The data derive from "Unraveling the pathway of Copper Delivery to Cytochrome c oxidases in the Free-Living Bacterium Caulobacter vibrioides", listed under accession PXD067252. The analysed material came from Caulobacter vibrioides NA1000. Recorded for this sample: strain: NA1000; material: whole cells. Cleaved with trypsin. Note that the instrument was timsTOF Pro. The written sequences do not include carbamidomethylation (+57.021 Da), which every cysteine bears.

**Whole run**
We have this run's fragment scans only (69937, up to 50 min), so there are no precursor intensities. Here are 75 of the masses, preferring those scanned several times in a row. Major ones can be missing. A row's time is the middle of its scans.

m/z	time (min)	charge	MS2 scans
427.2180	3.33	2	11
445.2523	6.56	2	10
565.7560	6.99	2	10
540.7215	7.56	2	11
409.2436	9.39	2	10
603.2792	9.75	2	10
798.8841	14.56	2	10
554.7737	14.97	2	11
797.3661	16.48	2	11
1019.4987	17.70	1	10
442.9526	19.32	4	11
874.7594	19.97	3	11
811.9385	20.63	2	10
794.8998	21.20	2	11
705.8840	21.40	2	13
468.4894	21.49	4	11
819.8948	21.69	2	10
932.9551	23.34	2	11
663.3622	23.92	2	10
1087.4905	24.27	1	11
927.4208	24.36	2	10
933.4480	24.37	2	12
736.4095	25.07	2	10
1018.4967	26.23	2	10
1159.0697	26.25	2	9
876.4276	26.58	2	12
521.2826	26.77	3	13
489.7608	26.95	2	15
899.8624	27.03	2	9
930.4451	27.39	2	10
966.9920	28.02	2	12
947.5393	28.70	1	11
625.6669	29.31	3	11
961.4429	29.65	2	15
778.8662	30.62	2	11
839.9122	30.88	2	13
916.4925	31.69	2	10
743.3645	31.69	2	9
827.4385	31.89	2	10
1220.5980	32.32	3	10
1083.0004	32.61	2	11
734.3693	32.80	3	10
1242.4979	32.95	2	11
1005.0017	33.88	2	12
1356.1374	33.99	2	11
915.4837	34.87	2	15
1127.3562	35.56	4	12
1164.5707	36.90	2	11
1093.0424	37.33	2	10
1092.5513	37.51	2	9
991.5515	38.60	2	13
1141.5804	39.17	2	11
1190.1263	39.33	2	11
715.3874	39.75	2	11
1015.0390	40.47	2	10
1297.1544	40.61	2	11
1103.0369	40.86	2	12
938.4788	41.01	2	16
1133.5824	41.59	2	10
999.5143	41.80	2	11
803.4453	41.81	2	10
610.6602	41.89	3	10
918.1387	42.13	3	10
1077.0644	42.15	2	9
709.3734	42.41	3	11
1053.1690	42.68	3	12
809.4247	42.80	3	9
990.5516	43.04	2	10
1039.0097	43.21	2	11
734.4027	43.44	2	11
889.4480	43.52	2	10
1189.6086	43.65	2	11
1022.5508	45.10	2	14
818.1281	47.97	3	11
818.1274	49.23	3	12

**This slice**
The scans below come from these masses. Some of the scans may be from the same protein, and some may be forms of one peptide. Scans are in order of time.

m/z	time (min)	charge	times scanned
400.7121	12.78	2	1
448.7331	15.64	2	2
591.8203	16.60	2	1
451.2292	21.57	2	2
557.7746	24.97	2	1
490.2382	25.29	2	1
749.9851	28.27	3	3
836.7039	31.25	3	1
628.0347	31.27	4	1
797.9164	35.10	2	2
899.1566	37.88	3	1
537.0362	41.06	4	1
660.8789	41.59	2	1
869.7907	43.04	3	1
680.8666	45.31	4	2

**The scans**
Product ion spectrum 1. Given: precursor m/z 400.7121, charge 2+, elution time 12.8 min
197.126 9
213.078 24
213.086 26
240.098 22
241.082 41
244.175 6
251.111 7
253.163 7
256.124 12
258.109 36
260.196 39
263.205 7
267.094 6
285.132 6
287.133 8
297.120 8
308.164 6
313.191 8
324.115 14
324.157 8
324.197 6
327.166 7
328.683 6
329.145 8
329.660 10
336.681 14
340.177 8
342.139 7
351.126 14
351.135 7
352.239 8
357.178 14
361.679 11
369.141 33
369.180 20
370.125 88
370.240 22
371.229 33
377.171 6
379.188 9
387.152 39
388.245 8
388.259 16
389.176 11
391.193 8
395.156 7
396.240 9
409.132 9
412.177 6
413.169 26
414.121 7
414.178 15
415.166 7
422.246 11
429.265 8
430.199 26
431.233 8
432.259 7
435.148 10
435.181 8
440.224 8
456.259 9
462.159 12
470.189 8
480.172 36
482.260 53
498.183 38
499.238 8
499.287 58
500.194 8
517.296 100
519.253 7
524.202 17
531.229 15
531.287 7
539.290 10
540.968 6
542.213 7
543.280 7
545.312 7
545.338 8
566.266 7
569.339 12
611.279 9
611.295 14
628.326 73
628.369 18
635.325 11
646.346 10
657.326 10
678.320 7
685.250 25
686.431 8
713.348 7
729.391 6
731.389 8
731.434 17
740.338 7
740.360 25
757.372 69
Assigned peaks: y2 +LK (260.196) | y3 +Q (388.259) | y4 +E (517.296) | y5 +E (646.346) | y6 +T[-18.0106] (729.391) | b4 (413.169) | y3-NH3 (371.229) | y4-H2O (499.287) | y5-H2O (628.326) | b4-H2O (395.156) | b5-NH3 (524.202) | a3 (256.124) | internal-EEQ-H2O (369.141) | internal-EEQ (387.152) | internal-T[-18.0106]EEQ (470.189)
Best candidate: AT[-18.0106]EEQLK (prob. 0.60); ATE[-18.0106]EQLK (prob. 0.25)
Same sequence; the site is what is uncertain.
Protein: Albumin (ALB, P02769, Bos taurus), a common contaminant

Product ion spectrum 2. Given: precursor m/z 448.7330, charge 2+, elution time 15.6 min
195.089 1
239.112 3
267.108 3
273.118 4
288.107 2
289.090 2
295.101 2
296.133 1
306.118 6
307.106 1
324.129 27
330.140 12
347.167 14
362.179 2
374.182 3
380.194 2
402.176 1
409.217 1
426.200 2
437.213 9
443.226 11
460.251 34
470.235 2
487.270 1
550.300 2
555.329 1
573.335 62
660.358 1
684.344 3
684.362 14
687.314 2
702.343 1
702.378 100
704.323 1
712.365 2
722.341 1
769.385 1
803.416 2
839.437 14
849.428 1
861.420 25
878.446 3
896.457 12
Assigned peaks: y3 +GDR (347.167) | y4 +I (460.251) | y5 +I (573.335) | y6 +E (702.378) | y7 +H (839.437) | b2 +GH (195.089) | b3 +E (324.129) | b4 +I (437.213) | b5 +I (550.300) | b7 +GD (722.341) | y2-NH3 (273.118) | y3-NH3 (330.140) | y4-NH3 (443.226) | y5-H2O (555.329) | y6-H2O (684.362) | b3-H2O (306.118) | a3 (296.133) | a4 (409.217) | precursor (896.457) | internal-HE-CO (239.112) | internal-HE (267.108) | internal-HEI-H2O (362.179) | internal-HEI (380.194)
Best candidate: GHEIIGDR (prob. 0.99)
Protein: beta-N-acetylhexosaminidase (CCNA_02085, A0A0H3C9G9)

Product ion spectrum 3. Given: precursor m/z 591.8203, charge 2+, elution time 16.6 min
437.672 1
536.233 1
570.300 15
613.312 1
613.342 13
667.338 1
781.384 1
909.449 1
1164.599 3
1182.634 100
Assigned peaks: y5 (613.342) | b5 (570.300) | b7 +PN (781.384) | b8 +Q (909.449) | precursor (1182.634)
Best candidate: RNIADPNQVR (prob. 0.90)
Protein: beta-N-acetylhexosaminidase (CCNA_02085, A0A0H3C9G9)

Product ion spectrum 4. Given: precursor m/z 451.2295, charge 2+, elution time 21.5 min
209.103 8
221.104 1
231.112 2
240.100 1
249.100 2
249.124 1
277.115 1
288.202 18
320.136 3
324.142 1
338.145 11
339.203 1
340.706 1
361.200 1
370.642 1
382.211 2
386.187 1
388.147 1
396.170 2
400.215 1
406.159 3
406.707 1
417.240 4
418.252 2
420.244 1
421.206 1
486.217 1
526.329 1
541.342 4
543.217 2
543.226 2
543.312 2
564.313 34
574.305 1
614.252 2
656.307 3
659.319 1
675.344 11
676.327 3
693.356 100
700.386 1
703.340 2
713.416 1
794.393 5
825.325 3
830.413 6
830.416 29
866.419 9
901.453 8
Assigned peaks: y2 +LR (288.202) | y3 +E (417.240) | y4 +F (564.313) | y5 +E (693.356) | y6 +H (830.416) | b2 +AH (209.103) | b3 +E (338.145) | b5 +FE (614.252) | y3-NH3 (400.215) | y5-H2O (675.344) | y5-NH3 (676.327) | y6-H2O^2+ (406.707) | b3-H2O (320.136) | precursor (901.453) | internal-EFE-H2O (388.147) | internal-EFE (406.159) | internal-HEFE (543.217)
Best candidate: AHEFELR (prob. 0.99)
Protein: Imidazolonepropionase (hutI, B8H2S2)

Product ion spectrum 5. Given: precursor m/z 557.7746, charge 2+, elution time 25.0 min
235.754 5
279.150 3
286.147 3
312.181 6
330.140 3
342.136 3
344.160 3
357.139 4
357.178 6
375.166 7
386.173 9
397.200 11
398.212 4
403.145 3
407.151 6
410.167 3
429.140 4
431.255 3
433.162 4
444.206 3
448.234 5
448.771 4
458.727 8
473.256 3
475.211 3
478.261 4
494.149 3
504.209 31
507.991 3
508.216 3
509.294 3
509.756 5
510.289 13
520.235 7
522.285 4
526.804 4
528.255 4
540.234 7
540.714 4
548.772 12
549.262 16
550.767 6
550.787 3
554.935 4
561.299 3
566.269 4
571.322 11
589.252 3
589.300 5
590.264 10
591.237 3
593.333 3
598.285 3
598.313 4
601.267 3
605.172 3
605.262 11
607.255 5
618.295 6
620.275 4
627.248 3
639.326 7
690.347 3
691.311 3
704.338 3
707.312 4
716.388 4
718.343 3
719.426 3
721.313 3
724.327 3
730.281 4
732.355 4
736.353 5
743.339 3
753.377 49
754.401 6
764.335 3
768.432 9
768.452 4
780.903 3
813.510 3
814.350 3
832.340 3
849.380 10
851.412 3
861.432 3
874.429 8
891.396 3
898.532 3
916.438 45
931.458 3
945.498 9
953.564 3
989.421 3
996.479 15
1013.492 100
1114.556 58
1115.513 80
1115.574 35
Assigned peaks: y4 (510.289) | y5 +E (639.326) | y6 +N (753.377) | y7 +Y (916.438) | y7^2+ (458.727) | y8 +P (1013.492) | b5 (605.262) | b6 +L (718.343) | y6-NH3 (736.353) | y8-NH3 (996.479) | b3-H2O (344.160) | a6 (690.347) | precursor-H2O^2+ (548.772) | precursor-NH3^2+ (549.262) | internal-NEL (357.178) | internal-PYN (375.166) | internal-NELS (444.206) | internal-PYNE (504.209)
Best candidate: TPYNELSYK (prob. 0.99)
Protein: Acyl esterase protein (CCNA_00989, A0A0H3C6W3)

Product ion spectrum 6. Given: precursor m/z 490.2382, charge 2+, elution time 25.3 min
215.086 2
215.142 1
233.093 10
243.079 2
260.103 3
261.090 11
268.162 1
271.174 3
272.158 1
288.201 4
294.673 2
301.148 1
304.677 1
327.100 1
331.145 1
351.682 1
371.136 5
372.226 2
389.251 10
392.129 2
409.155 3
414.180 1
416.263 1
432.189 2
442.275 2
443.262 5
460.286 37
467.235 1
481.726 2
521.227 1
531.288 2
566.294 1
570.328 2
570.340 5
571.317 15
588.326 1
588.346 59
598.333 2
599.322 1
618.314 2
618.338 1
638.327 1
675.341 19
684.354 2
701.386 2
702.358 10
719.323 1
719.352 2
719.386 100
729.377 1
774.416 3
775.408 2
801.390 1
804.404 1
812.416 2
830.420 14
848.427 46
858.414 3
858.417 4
Assigned peaks: y2 +LR (288.201) | y3 +T (389.251) | y4 +A (460.286) | y5 +Q (588.346) | y5^2+ (294.673) | y6 +M (719.386) | y7 +E (848.427) | b2 +ME (261.090) | b3 +M (392.129) | y2-NH3 (271.174) | y3-NH3 (372.226) | y4-H2O (442.275) | y4-NH3 (443.262) | y5-H2O (570.340) | y5-NH3 (571.317) | y6-NH3 (702.358) | y6-NH3^2+ (351.682) | y7-H2O (830.420) | b2-H2O (243.079) | a2 (233.093) | precursor-NH3^2+ (481.726) | internal-MQ (260.103) | internal-QAT (301.148) | internal-MQA (331.145) | internal-MQAT (432.189)
Best candidate: MEMQATLR (prob. 0.99)
Protein: DUF6249 domain-containing protein (CCNA_03893, A0A0H3ICS3)

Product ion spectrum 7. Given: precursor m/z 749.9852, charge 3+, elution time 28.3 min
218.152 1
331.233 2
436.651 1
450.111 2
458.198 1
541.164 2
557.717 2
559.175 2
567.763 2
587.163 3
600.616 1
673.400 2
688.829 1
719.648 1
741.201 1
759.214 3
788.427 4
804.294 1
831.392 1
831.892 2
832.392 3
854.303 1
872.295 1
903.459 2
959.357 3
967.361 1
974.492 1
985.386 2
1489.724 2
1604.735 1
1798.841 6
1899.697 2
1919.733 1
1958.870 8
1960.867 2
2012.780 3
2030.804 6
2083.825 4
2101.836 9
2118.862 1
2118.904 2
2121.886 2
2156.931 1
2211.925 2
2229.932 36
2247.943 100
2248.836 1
Assigned peaks: y2 +AK (218.152) | y3 +L (331.233) | y6 +RAD (673.400) | y7 +D (788.427) | y8 +D (903.459) | y9 +A (974.492) | y10^2+ +C (567.763) | y12^2+ +LE (688.829) | y13 +L (1489.724) | y14 +D (1604.735) | y15^2+ +G (831.392) | y16 +H (1798.841) | y17 +C (1958.870) | y18 +C (2118.904) | b3 +ECC (450.111) | b4 +H (587.163) | b6 +GD (759.214) | b7 +L (872.295) | b7^2+ (436.651) | b8 +L (985.386) | b9^2+ +E (557.717) | b16^2+ (959.357) | b17 +L (2030.804) | b18 +A (2101.836) | b6-H2O (741.201) | b7-H2O (854.303) | b8-H2O (967.361) | b16-H2O (1899.697) | b17-H2O (2012.780) | b18-H2O (2083.825) | a4 (559.175) | precursor (2247.943) | internal-ADDR (458.198) | y15^2+ isotope (831.892) | y15^2+ 2nd isotope (832.392)
Best candidate: ECCHGDLLECADDRADLAK (prob. 0.99)
Protein: Albumin (ALB, P02769, Bos taurus), a common contaminant

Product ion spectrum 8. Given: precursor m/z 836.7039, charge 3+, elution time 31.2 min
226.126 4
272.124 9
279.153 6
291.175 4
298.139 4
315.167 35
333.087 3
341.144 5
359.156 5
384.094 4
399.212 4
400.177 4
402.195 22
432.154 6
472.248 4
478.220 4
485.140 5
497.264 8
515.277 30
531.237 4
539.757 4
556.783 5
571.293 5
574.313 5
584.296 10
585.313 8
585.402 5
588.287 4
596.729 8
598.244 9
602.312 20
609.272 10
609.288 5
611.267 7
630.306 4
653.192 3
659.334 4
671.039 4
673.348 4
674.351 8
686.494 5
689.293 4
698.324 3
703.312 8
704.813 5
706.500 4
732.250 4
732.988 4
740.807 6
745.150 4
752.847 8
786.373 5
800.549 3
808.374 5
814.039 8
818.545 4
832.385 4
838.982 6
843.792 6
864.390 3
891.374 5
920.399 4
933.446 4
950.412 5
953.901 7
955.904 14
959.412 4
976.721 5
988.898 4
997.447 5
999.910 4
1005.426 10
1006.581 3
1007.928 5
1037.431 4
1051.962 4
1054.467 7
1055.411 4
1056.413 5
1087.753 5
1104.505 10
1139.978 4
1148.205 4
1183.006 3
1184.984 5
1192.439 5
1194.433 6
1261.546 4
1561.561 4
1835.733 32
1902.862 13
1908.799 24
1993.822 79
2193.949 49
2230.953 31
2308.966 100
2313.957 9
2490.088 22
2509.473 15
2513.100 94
Assigned peaks: y5 (609.272) | y9 (1055.411) | y10 +H (1192.439) | y10^2+ (596.729) | y16 (1835.733) | y17^2+ +A (953.901) | y18 +S (1993.822) | y20 +SL (2193.949) | y21 +D (2308.966) | b3 +AKD (315.167) | b4 +S (402.195) | b5 +L (515.277) | b6 +S (602.312) | b7 +A (673.348) | b10 +GCD (1005.426) | b11 +V (1104.505) | b16^2+ (864.390) | b18^2+ +GD (950.412) | b21 +MAE (2230.953) | y18-NH3^2+ (988.898) | b3-NH3 (298.139) | b5-H2O (497.264) | b6-H2O (584.296) | a6 (574.313) | internal-GCD (333.087) | internal-GCDV (432.154)
Best candidate: AKDSLSAGCDVVLHCNGDMAEMK (prob. 0.99)
Protein: beta-N-acetylhexosaminidase (CCNA_02085, A0A0H3C9G9)

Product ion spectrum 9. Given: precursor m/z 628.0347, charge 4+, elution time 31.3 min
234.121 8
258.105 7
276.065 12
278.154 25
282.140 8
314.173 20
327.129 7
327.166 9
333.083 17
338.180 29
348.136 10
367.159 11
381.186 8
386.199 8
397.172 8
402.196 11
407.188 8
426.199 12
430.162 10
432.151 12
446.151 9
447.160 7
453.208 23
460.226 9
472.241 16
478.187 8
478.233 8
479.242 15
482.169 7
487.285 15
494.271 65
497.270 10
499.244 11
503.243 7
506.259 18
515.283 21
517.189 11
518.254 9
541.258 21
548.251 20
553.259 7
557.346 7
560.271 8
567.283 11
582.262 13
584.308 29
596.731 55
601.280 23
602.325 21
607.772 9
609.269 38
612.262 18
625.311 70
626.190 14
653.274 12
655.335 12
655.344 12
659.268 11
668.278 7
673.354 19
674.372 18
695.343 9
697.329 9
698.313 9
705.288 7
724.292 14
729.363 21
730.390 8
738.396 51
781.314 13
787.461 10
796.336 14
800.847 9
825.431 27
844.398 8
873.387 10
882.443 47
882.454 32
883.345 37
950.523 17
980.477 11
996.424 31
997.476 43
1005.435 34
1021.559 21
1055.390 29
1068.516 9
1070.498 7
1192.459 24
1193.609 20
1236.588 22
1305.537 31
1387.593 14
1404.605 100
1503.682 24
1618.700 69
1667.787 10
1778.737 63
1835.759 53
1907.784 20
Assigned peaks: y2 +MK (278.154) | y3 +E (407.188) | y4 +A (478.233) | y5 +M (609.269) | y6 +D (724.292) | y7 +G (781.314) | y9 +CN (1055.390) | y10 +H (1192.459) | y10^2+ (596.731) | y11 +L (1305.537) | y11^2+ (653.274) | y12 +V (1404.605) | y13 +V (1503.682) | y14 +D (1618.700) | y15 +C (1778.737) | y16 +G (1835.759) | b4 (402.196) | b5 +L (515.283) | b6 +S (602.325) | b7 +A (673.354) | b10 +GCD (1005.435) | y4-H2O (460.226) | y12-NH3 (1387.593) | y14-H2O^2+ (800.847) | b5-H2O (497.270) | b6-H2O (584.308) | b7-H2O (655.344) | b9-NH3 (873.387) | a5 (487.285) | internal-DVV (314.173)
Best candidate: AKDSLSAGCDVVLHCNGDMAEMK selected as M+1 (prob. 0.90)
Protein: beta-N-acetylhexosaminidase (CCNA_02085, A0A0H3C9G9)

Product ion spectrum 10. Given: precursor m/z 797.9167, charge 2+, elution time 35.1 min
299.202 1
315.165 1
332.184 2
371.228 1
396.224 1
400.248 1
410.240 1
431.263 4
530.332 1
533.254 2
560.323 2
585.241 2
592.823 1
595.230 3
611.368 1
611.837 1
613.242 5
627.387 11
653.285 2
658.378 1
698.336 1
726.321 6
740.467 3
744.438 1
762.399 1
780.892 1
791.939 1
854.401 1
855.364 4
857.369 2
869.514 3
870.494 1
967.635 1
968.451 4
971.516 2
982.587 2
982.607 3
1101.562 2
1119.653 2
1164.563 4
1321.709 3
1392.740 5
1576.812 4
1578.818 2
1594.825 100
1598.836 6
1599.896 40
Assigned peaks: y4 (431.263) | y5 +V (530.332) | y6 +P (627.387) | y7 +L (740.467) | y8 +E (869.514) | y9 +L (982.587) | y10 +H (1119.653) | y10^2+ (560.323) | y12 +DS (1321.709) | y13 +A (1392.740) | y14^2+ +M (762.399) | b6 (613.242) | b7 +L (726.321) | b8 +E (855.364) | b9 +L (968.451) | b10^2+ +P (533.254) | b11 +V (1164.563) | y3-NH3 (315.165) | b6-H2O (595.230) | a6 (585.241) | precursor (1594.825) | internal-PVVN (410.240)
Best candidate: AMADSHLELPVVNAK (prob. 0.99)
Protein: beta-N-acetylhexosaminidase (CCNA_02085, A0A0H3C9G9)

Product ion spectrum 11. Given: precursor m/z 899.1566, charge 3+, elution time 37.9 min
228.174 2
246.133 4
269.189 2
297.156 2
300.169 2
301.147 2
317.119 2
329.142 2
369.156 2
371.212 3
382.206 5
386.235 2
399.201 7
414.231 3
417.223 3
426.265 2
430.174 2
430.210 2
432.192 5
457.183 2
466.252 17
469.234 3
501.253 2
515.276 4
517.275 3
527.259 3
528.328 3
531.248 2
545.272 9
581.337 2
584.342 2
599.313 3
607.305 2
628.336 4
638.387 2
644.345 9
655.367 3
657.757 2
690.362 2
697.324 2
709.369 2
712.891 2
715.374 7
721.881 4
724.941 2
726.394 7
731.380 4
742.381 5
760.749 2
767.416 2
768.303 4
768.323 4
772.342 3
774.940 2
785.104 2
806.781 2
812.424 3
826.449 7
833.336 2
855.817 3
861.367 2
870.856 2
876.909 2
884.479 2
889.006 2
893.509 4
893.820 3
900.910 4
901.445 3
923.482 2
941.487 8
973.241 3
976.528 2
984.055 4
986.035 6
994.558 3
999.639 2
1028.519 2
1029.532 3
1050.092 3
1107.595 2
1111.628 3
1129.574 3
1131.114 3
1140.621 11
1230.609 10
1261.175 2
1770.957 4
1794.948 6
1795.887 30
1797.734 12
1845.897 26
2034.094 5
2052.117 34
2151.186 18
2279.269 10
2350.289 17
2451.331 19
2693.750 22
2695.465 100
Assigned peaks: y4 (466.252) | y6 +FL (726.394) | y7^2+ +T (414.231) | y8 +N (941.487) | y9 +S (1028.519) | y10 +T (1129.574) | y11 +T (1230.609) | y19 (2052.117) | y20 +V (2151.186) | y21^2+ +A (1111.628) | y22 +G (2279.269) | y23 +A (2350.289) | y24 +T (2451.331) | b4 (417.223) | b6 +GA (545.272) | b7 +V (644.345) | b8 +S (731.380) | b25^2+ (1261.175) | y6-NH3 (709.369) | y8-H2O (923.482) | y11-NH3^2+ (607.305) | y19-H2O (2034.094) | y22-H2O^2+ (1131.114) | b4-H2O (399.201) | b6-H2O (527.259) | b9-H2O (812.424) | b16-H2O^2+ (774.940) | b20-H2O^2+ (976.528) | precursor (2695.465)
Best candidate: MLTAGAVSVVKPTPITTSNTFLPGHR (prob. 0.99)
Protein: Acyl esterase protein (CCNA_00989, A0A0H3C6W3)

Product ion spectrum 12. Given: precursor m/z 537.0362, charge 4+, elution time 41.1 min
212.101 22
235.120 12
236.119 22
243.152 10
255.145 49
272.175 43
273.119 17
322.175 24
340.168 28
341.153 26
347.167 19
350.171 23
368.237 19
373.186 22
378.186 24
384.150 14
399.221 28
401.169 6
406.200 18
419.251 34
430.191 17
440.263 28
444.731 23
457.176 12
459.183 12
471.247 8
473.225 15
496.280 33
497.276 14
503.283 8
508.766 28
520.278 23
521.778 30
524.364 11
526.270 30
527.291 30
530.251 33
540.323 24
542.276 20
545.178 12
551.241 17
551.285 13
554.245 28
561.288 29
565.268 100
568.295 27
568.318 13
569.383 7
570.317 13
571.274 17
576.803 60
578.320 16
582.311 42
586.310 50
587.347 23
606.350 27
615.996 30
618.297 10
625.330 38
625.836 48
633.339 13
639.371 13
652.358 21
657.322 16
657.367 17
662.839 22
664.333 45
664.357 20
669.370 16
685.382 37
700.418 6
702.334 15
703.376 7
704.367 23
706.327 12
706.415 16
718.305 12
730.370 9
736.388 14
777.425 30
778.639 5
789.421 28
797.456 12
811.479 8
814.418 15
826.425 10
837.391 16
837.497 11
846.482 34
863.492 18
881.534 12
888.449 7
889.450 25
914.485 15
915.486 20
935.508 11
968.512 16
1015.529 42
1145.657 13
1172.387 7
Assigned peaks: y3 +GDR (347.167) | y5 +FA (565.268) | y6 +V (664.333) | y7 +L (777.425) | y8 +H (914.485) | y9 +T (1015.529) | y10^2+ +H (576.803) | y11^2+ +P (625.330) | y16^3+ (582.311) | y17^3+ +T (615.996) | y2-NH3 (273.119) | y10-NH3^2+ (568.295) | y13-H2O^2+ (730.370) | a2 (272.175) | internal-GLID (399.221) | internal-PHTH (473.225) | internal-PGLID (496.280) | internal-PHTHL (586.310) | internal-PHTHLV (685.382) | y11^2+ isotope (625.836)
Best candidate: WITPGLIDPHTHLVFAGDR (prob. 0.99)
Protein: Imidazolonepropionase (hutI, B8H2S2)

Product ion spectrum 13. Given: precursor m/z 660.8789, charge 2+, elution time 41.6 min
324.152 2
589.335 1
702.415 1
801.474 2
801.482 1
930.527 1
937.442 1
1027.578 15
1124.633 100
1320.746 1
Assigned peaks: y5 (589.335) | y6 +I (702.415) | y7 +V (801.482) | y8 +E (930.527) | y9 +P (1027.578) | y10 +P (1124.633) | precursor (1320.746)
Best candidate: PVPPEVIEALTR (prob. 0.99)
Protein: DUF6249 domain-containing protein (CCNA_03893, A0A0H3ICS3)

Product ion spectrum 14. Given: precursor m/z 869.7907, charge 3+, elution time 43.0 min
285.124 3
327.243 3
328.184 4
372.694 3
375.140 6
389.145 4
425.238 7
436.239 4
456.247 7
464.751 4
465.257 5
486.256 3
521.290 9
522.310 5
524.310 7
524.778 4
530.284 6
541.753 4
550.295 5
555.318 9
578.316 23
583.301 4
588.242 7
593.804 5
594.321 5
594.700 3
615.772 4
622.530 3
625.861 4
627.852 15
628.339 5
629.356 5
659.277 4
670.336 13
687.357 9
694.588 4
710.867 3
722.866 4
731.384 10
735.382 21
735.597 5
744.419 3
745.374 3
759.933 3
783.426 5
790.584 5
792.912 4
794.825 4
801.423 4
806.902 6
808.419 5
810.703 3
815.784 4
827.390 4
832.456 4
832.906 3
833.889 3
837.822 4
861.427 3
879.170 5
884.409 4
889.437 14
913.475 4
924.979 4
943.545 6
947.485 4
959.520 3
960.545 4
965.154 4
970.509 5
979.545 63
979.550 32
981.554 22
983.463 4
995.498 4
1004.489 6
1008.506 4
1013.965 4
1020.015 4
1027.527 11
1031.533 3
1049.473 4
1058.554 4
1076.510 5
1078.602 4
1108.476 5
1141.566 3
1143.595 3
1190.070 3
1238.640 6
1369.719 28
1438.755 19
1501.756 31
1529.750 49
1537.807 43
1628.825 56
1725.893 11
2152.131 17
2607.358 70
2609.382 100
Assigned peaks: y4 (456.247) | y5 +V (555.318) | y6 +D (670.336) | y7 +L (783.426) | y9 +PV (979.545) | y10 +V (1078.602) | y11 +C (1238.640) | y21^2+ (1143.595) | y22^3+ +H (808.419) | b5 (550.295) | b6 +H (687.357) | b8^2+ +AL (436.239) | b9^2+ +G (464.751) | b10^2+ +I (521.290) | b11^2+ +N (578.316) | b12^2+ +V (627.852) | b13 +D (1369.719) | b14 +C (1529.750) | b15 +V (1628.825) | b16 +P (1725.893) | b20 (2152.131) | a14 (1501.756) | precursor (2607.358) | internal-VLD (328.184) | internal-PVLD (425.238) | internal-PVLDV (524.310)
Best candidate: IAHDLHALGINVDCVPVLDVPDPK (prob. 0.99)
Protein: beta-N-acetylhexosaminidase (CCNA_02085, A0A0H3C9G9)

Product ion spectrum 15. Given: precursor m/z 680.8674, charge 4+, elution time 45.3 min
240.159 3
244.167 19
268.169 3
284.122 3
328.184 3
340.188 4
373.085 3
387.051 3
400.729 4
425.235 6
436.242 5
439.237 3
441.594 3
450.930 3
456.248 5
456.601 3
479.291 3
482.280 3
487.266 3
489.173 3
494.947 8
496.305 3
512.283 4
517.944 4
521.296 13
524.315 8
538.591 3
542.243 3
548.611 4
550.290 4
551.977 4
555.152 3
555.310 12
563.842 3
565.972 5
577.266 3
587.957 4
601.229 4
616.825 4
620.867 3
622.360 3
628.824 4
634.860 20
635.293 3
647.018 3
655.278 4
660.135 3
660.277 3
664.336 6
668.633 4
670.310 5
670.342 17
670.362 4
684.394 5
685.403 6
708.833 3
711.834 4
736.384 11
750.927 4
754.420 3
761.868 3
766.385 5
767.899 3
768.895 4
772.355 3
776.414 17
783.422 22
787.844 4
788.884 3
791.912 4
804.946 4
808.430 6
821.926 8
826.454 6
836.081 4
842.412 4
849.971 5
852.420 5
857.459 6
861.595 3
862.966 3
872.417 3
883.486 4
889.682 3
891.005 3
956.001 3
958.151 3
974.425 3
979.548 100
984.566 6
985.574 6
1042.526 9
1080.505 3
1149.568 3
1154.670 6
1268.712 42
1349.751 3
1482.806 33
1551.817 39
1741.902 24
Against scan 14, this peptide measures about 113.09 Da heavier. Recurring here: that scan's y4, y5, y6, y7, y9 and y22^3+. Shifted by that mass, divided by the ion's charge: that scan's b9^2+ to 521.296 (b10^2+ here), b11^2+ to 634.860 (b12^2+ here), b12^2+ to 684.394 (b13^2+ here), b13 to 1482.806 (b14 here), b15 to 1741.902 (b16 here).
Assigned peaks: y2 +PK (244.167) | y4 +PD (456.248) | y5 +V (555.310) | y6 +D (670.342) | y7 +L (783.422) | y9 +PV (979.548) | y22^3+ (808.430) | b5 (550.290) | b7^2+ +LH (400.729) | b8^2+ +A (436.242) | b9 +L (984.566) | b10^2+ +G (521.296) | b11 +I (1154.670) | b12 +N (1268.712) | b12^2+ (634.860) | b13^2+ +V (684.394) | b13^3+ (456.601) | b14 +D (1482.806) | b14^3+ (494.947) | b15^2+ +C (821.926) | b16 +V (1741.902) | y7-NH3 (766.385) | b10-H2O^2+ (512.283) | b13-H2O (1349.751) | internal-NVDC (489.173) | b9 isotope (985.574)
Best candidate: LIAHDLHALGINVDCVPVLDVPDPK (prob. 0.99)
Protein: beta-N-acetylhexosaminidase (CCNA_02085, A0A0H3C9G9)

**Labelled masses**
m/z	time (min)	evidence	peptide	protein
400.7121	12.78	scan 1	AT[-18.0106]EEQLK (site uncertain)	ALB of Bos taurus, a contaminant
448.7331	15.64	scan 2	GHEIIGDR	beta-N-acetylhexosaminidase (A0A0H3C9G9)
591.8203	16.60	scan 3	RNIADPNQVR	beta-N-acetylhexosaminidase (A0A0H3C9G9)
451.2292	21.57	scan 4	AHEFELR	hutI
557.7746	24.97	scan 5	TPYNELSYK	Acyl esterase protein (A0A0H3C6W3)
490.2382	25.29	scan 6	MEMQATLR	DUF6249 domain-containing protein (A0A0H3ICS3)
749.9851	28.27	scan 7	ECCHGDLLECADDRADLAK	ALB of Bos taurus, a contaminant
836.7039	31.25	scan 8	AKDSLSAGCDVVLHCNGDMAEMK	beta-N-acetylhexosaminidase (A0A0H3C9G9)
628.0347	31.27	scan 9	AKDSLSAGCDVVLHCNGDMAEMK selected as M+1	beta-N-acetylhexosaminidase (A0A0H3C9G9)
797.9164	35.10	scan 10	AMADSHLELPVVNAK	beta-N-acetylhexosaminidase (A0A0H3C9G9)
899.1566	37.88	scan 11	MLTAGAVSVVKPTPITTSNTFLPGHR	Acyl esterase protein (A0A0H3C6W3)
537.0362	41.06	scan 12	WITPGLIDPHTHLVFAGDR	hutI
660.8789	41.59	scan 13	PVPPEVIEALTR	DUF6249 domain-containing protein (A0A0H3ICS3)
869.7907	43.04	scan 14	IAHDLHALGINVDCVPVLDVPDPK	beta-N-acetylhexosaminidase (A0A0H3C9G9)
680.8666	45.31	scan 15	LIAHDLHALGINVDCVPVLDVPDPK	beta-N-acetylhexosaminidase (A0A0H3C9G9)

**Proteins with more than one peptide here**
- Scans 1 and 7: 2 peptides of Albumin (ALB, P02769, Bos taurus), a common contaminant. These scans cover residues 267-285 and 562-568 of its 607 residues.
- Scans 2, 3, 8, 9, 10, 14 and 15: 6 peptides of beta-N-acetylhexosaminidase (CCNA_02085, A0A0H3C9G9). These scans cover residues 41-50, 114-146, 184-198 and 274-296 of its 345 residues.
- Scans 4 and 12: 2 peptides of Imidazolonepropionase (hutI, B8H2S2). These scans cover residues 61-86 of its 401 residues.
- Scans 5 and 11: 2 peptides of Acyl esterase protein (CCNA_00989, A0A0H3C6W3). These scans cover residues 78-86 and 554-579 of its 633 residues.
- Scans 6 and 13: 2 peptides of DUF6249 domain-containing protein (CCNA_03893, A0A0H3ICS3). These scans cover residues 33-40 and 48-59 of its 130 residues.